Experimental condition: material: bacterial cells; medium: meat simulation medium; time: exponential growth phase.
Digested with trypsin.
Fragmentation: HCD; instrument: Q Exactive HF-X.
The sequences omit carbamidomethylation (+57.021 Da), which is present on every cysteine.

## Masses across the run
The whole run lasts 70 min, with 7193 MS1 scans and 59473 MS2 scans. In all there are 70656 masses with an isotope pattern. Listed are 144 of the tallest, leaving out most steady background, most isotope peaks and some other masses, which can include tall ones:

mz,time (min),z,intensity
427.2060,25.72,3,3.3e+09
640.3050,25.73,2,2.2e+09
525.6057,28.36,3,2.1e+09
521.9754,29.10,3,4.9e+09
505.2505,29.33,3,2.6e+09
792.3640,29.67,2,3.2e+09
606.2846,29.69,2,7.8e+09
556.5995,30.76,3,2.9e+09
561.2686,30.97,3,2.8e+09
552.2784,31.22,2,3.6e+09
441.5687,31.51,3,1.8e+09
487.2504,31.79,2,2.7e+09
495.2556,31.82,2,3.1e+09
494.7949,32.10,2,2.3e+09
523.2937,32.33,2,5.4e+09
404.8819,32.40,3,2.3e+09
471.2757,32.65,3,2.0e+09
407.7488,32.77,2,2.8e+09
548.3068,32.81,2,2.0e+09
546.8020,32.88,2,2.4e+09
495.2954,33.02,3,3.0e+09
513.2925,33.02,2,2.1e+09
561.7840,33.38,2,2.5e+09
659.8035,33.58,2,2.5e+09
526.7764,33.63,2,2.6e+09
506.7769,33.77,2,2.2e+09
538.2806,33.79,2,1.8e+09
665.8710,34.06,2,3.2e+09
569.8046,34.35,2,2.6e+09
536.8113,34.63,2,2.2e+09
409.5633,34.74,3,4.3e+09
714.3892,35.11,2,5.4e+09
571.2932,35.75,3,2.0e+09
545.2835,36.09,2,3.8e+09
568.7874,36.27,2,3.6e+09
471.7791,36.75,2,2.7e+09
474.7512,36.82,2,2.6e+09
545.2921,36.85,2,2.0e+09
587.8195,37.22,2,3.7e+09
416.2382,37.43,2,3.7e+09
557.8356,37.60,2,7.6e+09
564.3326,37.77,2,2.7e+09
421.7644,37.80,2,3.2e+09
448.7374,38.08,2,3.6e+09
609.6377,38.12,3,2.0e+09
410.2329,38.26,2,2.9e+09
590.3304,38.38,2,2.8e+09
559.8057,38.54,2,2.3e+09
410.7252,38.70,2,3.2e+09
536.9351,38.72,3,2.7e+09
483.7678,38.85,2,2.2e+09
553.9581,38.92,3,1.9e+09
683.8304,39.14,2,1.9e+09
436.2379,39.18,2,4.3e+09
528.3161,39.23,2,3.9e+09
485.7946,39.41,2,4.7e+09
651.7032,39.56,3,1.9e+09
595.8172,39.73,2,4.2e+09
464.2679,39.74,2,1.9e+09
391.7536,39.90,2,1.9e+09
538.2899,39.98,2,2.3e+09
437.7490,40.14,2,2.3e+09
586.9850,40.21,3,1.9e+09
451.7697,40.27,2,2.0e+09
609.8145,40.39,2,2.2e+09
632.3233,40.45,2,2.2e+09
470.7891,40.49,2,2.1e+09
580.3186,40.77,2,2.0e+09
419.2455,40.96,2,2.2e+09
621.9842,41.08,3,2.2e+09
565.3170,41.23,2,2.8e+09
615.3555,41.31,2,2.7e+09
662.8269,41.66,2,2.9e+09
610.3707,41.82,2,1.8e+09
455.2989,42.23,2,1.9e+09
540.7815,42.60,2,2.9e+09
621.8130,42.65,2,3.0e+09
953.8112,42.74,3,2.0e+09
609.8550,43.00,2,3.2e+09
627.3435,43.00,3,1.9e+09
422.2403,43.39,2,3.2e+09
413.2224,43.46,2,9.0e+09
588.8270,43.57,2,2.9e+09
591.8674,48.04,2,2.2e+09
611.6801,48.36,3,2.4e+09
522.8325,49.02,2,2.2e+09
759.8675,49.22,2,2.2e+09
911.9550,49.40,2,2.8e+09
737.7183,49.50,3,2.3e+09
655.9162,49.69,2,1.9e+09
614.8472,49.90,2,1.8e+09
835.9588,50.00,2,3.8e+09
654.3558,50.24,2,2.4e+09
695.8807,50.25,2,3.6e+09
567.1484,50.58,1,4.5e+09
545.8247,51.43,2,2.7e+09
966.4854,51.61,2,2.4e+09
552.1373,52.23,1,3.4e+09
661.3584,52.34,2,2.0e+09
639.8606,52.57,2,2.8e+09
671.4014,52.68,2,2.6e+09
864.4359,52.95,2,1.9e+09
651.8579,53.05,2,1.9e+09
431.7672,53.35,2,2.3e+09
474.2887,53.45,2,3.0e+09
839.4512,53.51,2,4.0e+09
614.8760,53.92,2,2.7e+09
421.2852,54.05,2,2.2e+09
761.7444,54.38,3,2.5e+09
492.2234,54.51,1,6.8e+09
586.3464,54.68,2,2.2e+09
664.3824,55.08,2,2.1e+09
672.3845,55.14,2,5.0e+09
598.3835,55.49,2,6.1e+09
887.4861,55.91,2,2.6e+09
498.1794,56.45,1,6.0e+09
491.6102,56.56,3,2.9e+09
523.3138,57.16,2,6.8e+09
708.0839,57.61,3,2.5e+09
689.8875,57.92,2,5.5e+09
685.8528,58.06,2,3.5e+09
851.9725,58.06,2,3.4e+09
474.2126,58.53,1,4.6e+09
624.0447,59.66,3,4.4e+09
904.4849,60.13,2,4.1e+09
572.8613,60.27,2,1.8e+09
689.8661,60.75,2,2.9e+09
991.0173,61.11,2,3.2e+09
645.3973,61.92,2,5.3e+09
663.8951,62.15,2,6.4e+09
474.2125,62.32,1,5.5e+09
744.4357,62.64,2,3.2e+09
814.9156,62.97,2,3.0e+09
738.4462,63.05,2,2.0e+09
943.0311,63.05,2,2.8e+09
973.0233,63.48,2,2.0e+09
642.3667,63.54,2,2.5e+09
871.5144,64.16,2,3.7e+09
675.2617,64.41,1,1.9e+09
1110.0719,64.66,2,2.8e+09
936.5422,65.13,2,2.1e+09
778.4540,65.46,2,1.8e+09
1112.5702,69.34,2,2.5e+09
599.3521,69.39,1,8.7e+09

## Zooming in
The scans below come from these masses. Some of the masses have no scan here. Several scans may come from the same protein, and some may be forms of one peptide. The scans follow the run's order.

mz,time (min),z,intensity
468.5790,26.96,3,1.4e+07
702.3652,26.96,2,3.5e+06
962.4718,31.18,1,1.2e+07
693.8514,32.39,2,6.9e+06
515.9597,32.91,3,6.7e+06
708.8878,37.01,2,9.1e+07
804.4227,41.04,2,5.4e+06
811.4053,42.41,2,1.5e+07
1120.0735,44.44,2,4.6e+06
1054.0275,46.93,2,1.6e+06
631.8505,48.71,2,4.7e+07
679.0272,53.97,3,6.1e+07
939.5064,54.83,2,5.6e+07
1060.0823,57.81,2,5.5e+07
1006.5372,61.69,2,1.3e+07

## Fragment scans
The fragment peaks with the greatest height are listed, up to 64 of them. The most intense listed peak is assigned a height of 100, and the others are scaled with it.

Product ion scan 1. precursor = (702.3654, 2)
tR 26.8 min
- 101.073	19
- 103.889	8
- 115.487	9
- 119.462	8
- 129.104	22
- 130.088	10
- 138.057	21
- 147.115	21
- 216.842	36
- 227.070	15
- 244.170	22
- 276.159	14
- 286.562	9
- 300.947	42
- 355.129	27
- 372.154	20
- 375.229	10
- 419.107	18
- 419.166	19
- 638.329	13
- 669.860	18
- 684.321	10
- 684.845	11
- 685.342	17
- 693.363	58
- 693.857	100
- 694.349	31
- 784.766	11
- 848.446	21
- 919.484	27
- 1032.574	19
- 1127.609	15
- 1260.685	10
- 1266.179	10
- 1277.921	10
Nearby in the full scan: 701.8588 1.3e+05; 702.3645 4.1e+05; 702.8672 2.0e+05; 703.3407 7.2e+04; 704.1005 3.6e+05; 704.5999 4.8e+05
First choice: QDQLATKEDVEK
Assignment confidence: 0.99
Peaks accounted for: [(147.12, "y1"), (276.16, "y2"), (375.23, "y3"), (848.45, "y7"), (919.48, "y8"), (1032.57, "y9"), (638.33, "y11^2+"), (372.15, "b3"), (129.10, "y1-H2O"), (130.09, "y1-NH3"), (227.07, "b2-NH3"), (355.13, "b3-NH3"), (101.07, "a1"), (693.36, "precursor-H2O^2+"), (693.86, "precursor-NH3^2+")]

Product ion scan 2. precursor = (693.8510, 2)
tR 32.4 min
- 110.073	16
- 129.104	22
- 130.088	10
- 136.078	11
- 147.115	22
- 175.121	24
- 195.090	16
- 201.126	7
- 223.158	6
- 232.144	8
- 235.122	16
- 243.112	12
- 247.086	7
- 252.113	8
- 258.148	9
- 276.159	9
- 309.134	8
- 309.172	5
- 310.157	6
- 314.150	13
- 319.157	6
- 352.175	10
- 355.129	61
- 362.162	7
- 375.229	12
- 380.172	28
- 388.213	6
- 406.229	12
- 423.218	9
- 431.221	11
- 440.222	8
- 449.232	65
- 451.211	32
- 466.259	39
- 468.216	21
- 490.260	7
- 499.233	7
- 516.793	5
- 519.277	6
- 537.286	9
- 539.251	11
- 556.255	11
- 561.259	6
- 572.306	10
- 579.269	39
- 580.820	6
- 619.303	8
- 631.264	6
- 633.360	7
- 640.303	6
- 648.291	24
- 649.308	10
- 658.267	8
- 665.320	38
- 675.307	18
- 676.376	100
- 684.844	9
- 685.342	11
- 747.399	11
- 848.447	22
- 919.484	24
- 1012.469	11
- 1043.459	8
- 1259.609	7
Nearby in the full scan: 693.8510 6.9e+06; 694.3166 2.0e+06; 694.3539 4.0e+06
Against scan 1, this peptide measures about 17.03 Da lighter. The peaks in common include that scan's y1, y2, y3, y7 and y8. Moved by the same mass: that scan's b3 to 355.13.
First choice: (pyro)-QDQLATKEDVEK
Assignment confidence: 0.99
Peaks accounted for: [(147.12, "y1"), (276.16, "y2"), (375.23, "y3"), (490.26, "y4"), (619.30, "y5"), (747.40, "y6"), (848.45, "y7"), (919.48, "y8"), (516.79, "y9^2+"), (580.82, "y10^2+"), (355.13, "b3"), (468.22, "b4"), (539.25, "b5"), (640.30, "b6"), (1012.47, "b9"), (129.10, "y1-H2O"), (130.09, "y1-NH3"), (258.15, "y2-H2O"), (572.31, "y10-NH3^2+"), (440.22, "b8-H2O^2+"), (684.84, "precursor-H2O^2+"), (685.34, "precursor-NH3^2+")]

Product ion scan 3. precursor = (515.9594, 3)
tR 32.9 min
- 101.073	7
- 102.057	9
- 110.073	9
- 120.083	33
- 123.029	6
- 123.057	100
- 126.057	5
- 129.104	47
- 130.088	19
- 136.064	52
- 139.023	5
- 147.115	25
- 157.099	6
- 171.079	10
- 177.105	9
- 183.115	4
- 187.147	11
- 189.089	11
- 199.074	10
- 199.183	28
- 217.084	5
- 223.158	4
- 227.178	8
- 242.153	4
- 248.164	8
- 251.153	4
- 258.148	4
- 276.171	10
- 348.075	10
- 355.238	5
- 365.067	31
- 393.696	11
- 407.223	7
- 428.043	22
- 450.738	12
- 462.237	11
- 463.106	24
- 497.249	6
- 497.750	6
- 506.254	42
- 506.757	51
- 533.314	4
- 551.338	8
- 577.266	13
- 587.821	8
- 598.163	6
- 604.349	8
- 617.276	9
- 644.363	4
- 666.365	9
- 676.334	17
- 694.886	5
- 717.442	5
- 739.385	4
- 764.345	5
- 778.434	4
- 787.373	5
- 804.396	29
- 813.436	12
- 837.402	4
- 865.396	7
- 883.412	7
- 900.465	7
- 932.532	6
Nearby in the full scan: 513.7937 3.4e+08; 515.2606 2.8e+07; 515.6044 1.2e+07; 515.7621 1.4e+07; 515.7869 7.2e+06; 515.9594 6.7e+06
First choice: GVTLNQSQIAETRK picked at isotope +1
Assignment confidence: 0.90
Peaks accounted for: [(147.12, "y1"), (533.31, "y4"), (604.35, "y5"), (717.44, "y6"), (932.53, "y8"), (587.82, "y10^2+"), (644.36, "y11^2+"), (694.89, "y12^2+"), (157.10, "b2"), (258.15, "b3"), (130.09, "y1-NH3"), (129.10, "a2"), (101.07, "Imm-Q"), (102.06, "Imm-E")]

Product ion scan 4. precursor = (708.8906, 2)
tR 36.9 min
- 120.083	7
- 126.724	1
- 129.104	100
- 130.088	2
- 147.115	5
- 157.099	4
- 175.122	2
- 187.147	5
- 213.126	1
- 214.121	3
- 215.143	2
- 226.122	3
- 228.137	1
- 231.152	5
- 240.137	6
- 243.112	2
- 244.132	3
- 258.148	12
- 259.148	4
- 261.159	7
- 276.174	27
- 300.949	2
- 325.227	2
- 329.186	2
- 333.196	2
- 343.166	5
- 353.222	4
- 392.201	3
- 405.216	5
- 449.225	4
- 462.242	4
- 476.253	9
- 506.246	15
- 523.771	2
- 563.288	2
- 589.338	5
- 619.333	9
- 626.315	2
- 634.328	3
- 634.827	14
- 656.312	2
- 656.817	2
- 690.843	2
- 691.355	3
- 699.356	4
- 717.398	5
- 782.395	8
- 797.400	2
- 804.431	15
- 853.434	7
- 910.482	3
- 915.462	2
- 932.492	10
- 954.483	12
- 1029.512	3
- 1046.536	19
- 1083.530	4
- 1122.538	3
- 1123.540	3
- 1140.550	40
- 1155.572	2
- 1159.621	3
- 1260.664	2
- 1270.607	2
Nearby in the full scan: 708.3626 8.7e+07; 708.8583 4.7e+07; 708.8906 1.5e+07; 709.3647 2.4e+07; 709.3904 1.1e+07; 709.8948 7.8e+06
First choice: GVTLNQSQIAETR
Assignment confidence: 0.90
Peaks accounted for: [(175.12, "y1"), (276.17, "y2"), (405.22, "y3"), (476.25, "y4"), (589.34, "y5"), (717.40, "y6"), (804.43, "y7"), (932.49, "y8"), (1046.54, "y9"), (523.77, "y9^2+"), (1159.62, "y10"), (1260.66, "y11"), (157.10, "b2"), (258.15, "b3"), (915.46, "y8-NH3"), (1029.51, "y9-NH3"), (240.14, "b3-H2O"), (353.22, "b4-H2O"), (129.10, "a2"), (187.15, "int(TL-CO)"), (215.14, "int(TL)"), (228.14, "int(LN)"), (243.11, "int(NQ)"), (329.19, "int(TLN)")]

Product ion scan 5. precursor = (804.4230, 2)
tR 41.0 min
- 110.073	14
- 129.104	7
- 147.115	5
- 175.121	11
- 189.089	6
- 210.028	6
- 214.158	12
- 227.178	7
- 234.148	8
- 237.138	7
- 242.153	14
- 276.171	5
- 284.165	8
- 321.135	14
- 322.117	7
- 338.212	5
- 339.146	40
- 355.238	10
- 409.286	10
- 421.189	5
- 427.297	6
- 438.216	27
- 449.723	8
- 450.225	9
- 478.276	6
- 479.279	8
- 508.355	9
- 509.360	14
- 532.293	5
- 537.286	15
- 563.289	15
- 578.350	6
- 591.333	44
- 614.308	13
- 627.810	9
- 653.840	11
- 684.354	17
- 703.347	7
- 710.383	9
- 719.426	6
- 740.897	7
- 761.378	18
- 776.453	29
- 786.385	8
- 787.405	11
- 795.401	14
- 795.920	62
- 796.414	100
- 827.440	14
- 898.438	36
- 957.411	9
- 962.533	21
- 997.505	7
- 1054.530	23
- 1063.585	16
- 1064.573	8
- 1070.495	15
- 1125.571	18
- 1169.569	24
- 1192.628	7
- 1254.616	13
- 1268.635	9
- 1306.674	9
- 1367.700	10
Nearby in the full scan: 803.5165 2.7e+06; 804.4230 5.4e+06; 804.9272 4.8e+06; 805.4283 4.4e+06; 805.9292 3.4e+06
First choice: TSINETWGKPAFTR
Assignment confidence: 0.99
Peaks accounted for: [(175.12, "y1"), (276.17, "y2"), (591.33, "y5"), (719.43, "y6"), (776.45, "y7"), (962.53, "y8"), (1063.59, "y9"), (532.29, "y9^2+"), (1192.63, "y10"), (1306.67, "y11"), (653.84, "y11^2+"), (710.38, "y12^2+"), (189.09, "b2"), (284.17, "b3-H2O")]

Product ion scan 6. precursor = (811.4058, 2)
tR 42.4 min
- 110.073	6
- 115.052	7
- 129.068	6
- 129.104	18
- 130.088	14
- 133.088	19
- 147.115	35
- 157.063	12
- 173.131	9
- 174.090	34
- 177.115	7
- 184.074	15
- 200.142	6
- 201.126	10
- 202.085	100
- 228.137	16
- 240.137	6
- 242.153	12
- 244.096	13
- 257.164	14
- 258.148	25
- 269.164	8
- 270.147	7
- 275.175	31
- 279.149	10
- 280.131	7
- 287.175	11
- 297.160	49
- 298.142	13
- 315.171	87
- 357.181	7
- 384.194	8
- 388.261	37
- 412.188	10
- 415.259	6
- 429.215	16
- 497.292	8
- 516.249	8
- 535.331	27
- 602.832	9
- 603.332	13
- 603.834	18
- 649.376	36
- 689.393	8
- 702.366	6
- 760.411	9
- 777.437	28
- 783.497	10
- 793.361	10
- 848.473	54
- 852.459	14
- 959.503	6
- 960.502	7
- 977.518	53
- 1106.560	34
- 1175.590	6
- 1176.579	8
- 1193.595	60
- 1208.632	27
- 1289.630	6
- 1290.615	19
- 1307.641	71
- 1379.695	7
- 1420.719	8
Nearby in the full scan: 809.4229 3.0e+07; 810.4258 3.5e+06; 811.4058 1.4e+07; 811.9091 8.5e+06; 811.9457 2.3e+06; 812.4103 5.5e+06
First choice: NSLNSEEAQNFLQK
Assignment confidence: 0.99
Peaks accounted for: [(147.12, "y1"), (275.18, "y2"), (388.26, "y3"), (535.33, "y4"), (649.38, "y5"), (777.44, "y6"), (848.47, "y7"), (977.52, "y8"), (1106.56, "y9"), (1193.60, "y10"), (1307.64, "y11"), (1420.72, "y12"), (202.09, "b2"), (315.17, "b3"), (429.22, "b4"), (516.25, "b5"), (129.10, "y1-H2O"), (130.09, "y1-NH3"), (257.16, "y2-H2O"), (258.15, "y2-NH3"), (760.41, "y6-NH3"), (959.50, "y8-H2O"), (1175.59, "y10-H2O"), (1176.58, "y10-NH3"), (1289.63, "y11-H2O"), (1290.62, "y11-NH3"), (184.07, "b2-H2O"), (297.16, "b3-H2O"), (298.14, "b3-NH3"), (412.19, "b4-NH3"), (174.09, "a2"), (287.18, "a3"), (173.13, "int(SL-CO)"), (200.14, "int(LN-CO)"), (201.13, "int(SL)"), (228.14, "int(LN)"), (242.15, "int(LQ)"), (960.50, "y8-H2O M+1")]

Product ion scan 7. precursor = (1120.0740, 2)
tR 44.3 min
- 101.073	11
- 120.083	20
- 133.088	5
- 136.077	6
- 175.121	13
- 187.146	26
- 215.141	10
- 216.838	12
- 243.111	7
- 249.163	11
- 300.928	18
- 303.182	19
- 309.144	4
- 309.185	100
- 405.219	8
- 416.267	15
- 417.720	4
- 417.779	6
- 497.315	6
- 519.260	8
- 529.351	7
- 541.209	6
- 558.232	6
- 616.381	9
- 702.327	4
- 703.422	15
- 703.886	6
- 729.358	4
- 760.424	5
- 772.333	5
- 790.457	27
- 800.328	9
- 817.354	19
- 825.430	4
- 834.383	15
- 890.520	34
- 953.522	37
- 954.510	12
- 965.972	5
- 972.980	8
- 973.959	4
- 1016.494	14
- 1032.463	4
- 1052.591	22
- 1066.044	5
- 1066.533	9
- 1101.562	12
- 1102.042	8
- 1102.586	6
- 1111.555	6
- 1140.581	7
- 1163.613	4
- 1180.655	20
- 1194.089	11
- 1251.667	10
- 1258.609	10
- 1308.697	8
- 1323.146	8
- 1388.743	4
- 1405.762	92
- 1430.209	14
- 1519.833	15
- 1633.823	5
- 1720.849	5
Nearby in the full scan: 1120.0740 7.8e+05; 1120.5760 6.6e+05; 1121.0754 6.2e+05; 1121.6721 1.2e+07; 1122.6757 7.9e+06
First choice: YLQNSNNPGAQVYSSSLIQR
Assignment confidence: 0.99
Peaks accounted for: [(175.12, "y1"), (303.18, "y2"), (416.27, "y3"), (529.35, "y4"), (616.38, "y5"), (703.42, "y6"), (790.46, "y7"), (953.52, "y8"), (1052.59, "y9"), (1180.66, "y10"), (1251.67, "y11"), (1308.70, "y12"), (1405.76, "y13"), (1519.83, "y14"), (1633.82, "y15"), (1720.85, "y16"), (405.22, "b3"), (519.26, "b4"), (834.38, "b7"), (1163.61, "y10-NH3"), (1388.74, "y13-NH3"), (972.98, "y18-H2O^2+"), (702.33, "b6-H2O"), (817.35, "b7-NH3"), (249.16, "a2"), (1111.56, "precursor-NH3^2+"), (243.11, "int(QN)"), (101.07, "Imm-Q"), (136.08, "Imm-Y")]

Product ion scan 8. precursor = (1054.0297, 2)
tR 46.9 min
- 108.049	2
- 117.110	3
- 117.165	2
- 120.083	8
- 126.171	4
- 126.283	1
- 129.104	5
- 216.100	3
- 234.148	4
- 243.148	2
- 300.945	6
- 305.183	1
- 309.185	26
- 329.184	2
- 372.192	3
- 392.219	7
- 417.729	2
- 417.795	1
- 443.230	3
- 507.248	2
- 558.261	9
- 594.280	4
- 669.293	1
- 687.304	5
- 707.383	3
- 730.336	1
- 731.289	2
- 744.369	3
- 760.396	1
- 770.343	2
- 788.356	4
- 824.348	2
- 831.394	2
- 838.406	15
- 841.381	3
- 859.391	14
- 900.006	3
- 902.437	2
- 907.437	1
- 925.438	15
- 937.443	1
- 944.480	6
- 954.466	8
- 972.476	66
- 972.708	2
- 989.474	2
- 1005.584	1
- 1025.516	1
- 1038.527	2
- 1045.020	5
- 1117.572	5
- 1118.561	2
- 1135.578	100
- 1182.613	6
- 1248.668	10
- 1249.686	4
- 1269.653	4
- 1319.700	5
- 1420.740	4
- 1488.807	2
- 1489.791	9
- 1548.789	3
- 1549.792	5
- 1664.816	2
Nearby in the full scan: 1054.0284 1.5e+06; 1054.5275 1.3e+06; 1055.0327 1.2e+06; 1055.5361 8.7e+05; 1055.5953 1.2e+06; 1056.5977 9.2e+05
First choice: not identified

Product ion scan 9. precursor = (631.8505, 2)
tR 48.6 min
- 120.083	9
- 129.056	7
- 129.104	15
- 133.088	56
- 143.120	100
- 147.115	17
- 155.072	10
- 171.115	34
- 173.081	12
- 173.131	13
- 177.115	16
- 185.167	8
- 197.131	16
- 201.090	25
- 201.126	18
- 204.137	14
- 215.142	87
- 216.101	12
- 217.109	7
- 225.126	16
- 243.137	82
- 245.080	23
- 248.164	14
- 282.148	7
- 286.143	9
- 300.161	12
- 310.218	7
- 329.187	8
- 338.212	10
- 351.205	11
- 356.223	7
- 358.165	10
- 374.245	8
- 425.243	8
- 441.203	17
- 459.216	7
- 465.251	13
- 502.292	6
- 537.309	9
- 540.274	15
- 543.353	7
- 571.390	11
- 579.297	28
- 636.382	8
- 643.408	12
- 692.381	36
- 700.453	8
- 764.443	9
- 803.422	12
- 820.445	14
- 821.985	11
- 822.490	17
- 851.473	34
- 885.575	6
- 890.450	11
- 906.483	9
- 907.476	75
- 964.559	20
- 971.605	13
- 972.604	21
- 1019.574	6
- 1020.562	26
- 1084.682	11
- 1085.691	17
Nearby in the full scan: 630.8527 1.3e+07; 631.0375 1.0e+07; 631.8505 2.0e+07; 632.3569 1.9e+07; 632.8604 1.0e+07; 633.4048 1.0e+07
First choice: ELISQLNNFGK
Assignment confidence: 0.99
Peaks accounted for: [(147.12, "y1"), (204.14, "y2"), (351.21, "y3"), (465.25, "y4"), (579.30, "y5"), (692.38, "y6"), (820.45, "y7"), (907.48, "y8"), (1020.56, "y9"), (243.14, "b2"), (356.22, "b3"), (129.10, "y1-H2O"), (803.42, "y7-NH3"), (890.45, "y8-NH3"), (225.13, "b2-H2O"), (338.21, "b3-H2O"), (425.24, "b4-H2O"), (215.14, "a2"), (329.19, "int(ISQ)"), (120.08, "Imm-F")]
Probable second peptide in the scan: EAVLSQVYNLK, charge 2, m/z 632.36; its peaks: b2 201.09, b3 300.16, y3 374.25, y4 537.31, y5 636.38, y6 764.44, y7 851.47, y8 964.56

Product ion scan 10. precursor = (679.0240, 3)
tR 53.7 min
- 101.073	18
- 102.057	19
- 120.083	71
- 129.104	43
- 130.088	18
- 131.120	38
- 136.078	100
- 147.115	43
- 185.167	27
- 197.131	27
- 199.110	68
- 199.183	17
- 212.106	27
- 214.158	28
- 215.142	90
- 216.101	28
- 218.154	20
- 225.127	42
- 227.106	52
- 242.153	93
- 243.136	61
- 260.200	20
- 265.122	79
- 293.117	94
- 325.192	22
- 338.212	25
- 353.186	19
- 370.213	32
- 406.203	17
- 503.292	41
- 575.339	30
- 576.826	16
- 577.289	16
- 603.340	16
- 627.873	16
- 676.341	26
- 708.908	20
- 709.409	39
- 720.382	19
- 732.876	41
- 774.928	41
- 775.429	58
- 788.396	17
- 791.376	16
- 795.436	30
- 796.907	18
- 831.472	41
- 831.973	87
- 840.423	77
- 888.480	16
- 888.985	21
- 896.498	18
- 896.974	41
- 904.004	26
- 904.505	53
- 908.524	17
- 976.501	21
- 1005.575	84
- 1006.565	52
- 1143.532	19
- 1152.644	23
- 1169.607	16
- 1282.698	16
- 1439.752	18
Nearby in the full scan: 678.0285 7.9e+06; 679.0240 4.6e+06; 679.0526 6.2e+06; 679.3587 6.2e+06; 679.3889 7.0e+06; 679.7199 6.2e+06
Compared with scan 9, this peptide measures about 772.36 Da heavier. The peaks in common include scan 9's b2 and y1. Moved by the same mass: scan 9's y2 to 976.50 (y9 here).
First choice: ELISQLNNFGKDVMNNAK
Assignment confidence: 0.99
Peaks accounted for: [(147.12, "y1"), (218.15, "y2"), (577.29, "y5"), (791.38, "y7"), (976.50, "y9"), (732.88, "y13^2+"), (796.91, "y14^2+"), (840.42, "y15^2+"), (896.97, "y16^2+"), (243.14, "b2"), (129.10, "y1-H2O"), (130.09, "y1-NH3"), (788.40, "y14-NH3^2+"), (225.13, "b2-H2O"), (338.21, "b3-H2O"), (102.06, "a1"), (215.14, "a2"), (101.07, "Imm-Q"), (120.08, "Imm-F")]

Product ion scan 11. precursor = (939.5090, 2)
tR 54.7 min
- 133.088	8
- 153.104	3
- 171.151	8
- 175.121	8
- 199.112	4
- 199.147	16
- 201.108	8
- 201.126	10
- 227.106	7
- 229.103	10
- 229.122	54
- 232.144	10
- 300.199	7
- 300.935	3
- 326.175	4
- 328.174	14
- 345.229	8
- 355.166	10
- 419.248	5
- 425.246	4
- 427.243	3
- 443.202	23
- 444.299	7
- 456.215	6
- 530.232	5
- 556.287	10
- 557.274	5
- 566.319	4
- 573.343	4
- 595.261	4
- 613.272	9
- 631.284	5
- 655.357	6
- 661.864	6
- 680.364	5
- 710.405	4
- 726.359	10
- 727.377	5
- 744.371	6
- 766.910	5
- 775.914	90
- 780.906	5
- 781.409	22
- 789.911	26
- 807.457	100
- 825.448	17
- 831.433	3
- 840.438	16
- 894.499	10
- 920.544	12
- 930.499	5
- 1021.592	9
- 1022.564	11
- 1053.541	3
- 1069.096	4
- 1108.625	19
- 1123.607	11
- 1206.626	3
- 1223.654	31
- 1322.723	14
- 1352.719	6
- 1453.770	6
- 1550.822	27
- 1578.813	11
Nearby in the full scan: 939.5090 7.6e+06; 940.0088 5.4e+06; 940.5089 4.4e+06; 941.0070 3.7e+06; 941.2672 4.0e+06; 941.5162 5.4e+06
First choice: VVTPEQTTQITNFMIR
Assignment confidence: 0.99
Peaks accounted for: [(175.12, "y1"), (419.25, "y3"), (566.32, "y4"), (680.36, "y5"), (781.41, "y6"), (894.50, "y7"), (1022.56, "y8"), (1123.61, "y9"), (1352.72, "y11"), (1578.81, "y13"), (789.91, "y13^2+"), (840.44, "y14^2+"), (199.15, "b2"), (300.20, "b3"), (780.91, "y13-H2O^2+"), (831.43, "y14-H2O^2+"), (171.15, "a2"), (930.50, "precursor-H2O^2+"), (355.17, "int(PEQ)"), (456.22, "int(TPEQ)")]

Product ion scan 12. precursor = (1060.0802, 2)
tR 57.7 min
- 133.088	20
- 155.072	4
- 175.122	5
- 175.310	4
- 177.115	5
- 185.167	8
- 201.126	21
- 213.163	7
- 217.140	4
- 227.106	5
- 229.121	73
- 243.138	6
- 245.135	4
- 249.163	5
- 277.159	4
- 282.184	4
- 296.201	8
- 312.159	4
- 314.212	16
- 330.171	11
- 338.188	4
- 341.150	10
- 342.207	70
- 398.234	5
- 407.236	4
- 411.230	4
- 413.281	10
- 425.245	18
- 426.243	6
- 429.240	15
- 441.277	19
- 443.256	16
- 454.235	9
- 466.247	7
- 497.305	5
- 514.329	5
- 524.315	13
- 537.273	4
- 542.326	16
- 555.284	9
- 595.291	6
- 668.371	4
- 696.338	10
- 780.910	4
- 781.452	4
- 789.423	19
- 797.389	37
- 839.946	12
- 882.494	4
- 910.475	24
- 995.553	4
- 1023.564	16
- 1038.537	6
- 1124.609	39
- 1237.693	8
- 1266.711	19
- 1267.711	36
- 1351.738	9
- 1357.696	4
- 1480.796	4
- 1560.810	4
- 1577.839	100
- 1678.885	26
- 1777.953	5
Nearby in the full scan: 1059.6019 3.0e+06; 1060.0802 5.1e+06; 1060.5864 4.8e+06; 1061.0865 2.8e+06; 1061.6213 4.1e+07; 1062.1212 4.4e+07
First choice: VEIVTPENITLITTEQYR
Assignment confidence: 0.99
Peaks accounted for: [(175.12, "y1"), (338.19, "y2"), (466.25, "y3"), (595.29, "y4"), (696.34, "y5"), (797.39, "y6"), (910.48, "y7"), (1023.56, "y8"), (1124.61, "y9"), (1237.69, "y10"), (1351.74, "y11"), (1480.80, "y12"), (1577.84, "y13"), (789.42, "y13^2+"), (1678.89, "y14"), (839.95, "y14^2+"), (1777.95, "y15"), (229.12, "b2"), (342.21, "b3"), (441.28, "b4"), (542.33, "b5"), (995.55, "b9"), (1560.81, "y13-NH3"), (780.91, "y13-NH3^2+"), (524.32, "b5-H2O"), (201.13, "a2"), (314.21, "a3"), (413.28, "a4"), (514.33, "a5"), (185.17, "int(IV-CO)"), (213.16, "int(IV)"), (227.11, "int(PE)"), (243.14, "int(EI)"), (341.15, "int(PEN)"), (443.26, "int(EIVT)"), (454.24, "int(PENI)"), (555.28, "int(PENIT)"), (668.37, "int(PENITL)")]

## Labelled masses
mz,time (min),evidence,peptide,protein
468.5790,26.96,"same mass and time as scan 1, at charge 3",QDQLATKEDVEK,DUF1002 domain-containing protein (A0A2R8A4U6)
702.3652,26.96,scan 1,QDQLATKEDVEK,DUF1002 domain-containing protein (A0A2R8A4U6)
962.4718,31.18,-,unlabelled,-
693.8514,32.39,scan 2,(pyro)-QDQLATKEDVEK,DUF1002 domain-containing protein (A0A2R8A4U6)
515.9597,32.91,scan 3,GVTLNQSQIAETRK picked at isotope +1,DUF1002 domain-containing protein (A0A2R8A4U6)
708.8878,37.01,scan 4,GVTLNQSQIAETR,DUF1002 domain-containing protein (A0A2R8A4U6)
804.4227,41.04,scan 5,TSINETWGKPAFTR,DUF1002 domain-containing protein (A0A2R8A4U6)
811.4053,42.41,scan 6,NSLNSEEAQNFLQK,DUF1002 domain-containing protein (A0A2R8A4U6)
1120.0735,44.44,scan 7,YLQNSNNPGAQVYSSSLIQR,DUF1002 domain-containing protein (A0A2R8A4U6)
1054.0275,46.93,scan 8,unlabelled,-
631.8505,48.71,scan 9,ELISQLNNFGK,DUF1002 domain-containing protein (A0A2R8A4U6)
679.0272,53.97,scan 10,ELISQLNNFGKDVMNNAK,DUF1002 domain-containing protein (A0A2R8A4U6)
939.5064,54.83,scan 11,VVTPEQTTQITNFMIR,DUF1002 domain-containing protein (A0A2R8A4U6)
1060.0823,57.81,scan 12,VEIVTPENITLITTEQYR,DUF1002 domain-containing protein (A0A2R8A4U6)
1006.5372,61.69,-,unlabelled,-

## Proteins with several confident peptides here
- Scans 1, 2, 3, 4, 5, 6, 7, 9, 10, 11 and 12: 10 peptides of DUF1002 domain-containing protein (CKN69_02950, A0A2R8A4U6). These scans cover residues 30-57, 80-99, 108-125, 217-228, 242-257, 268-285 and 293-306 of its 323 residues.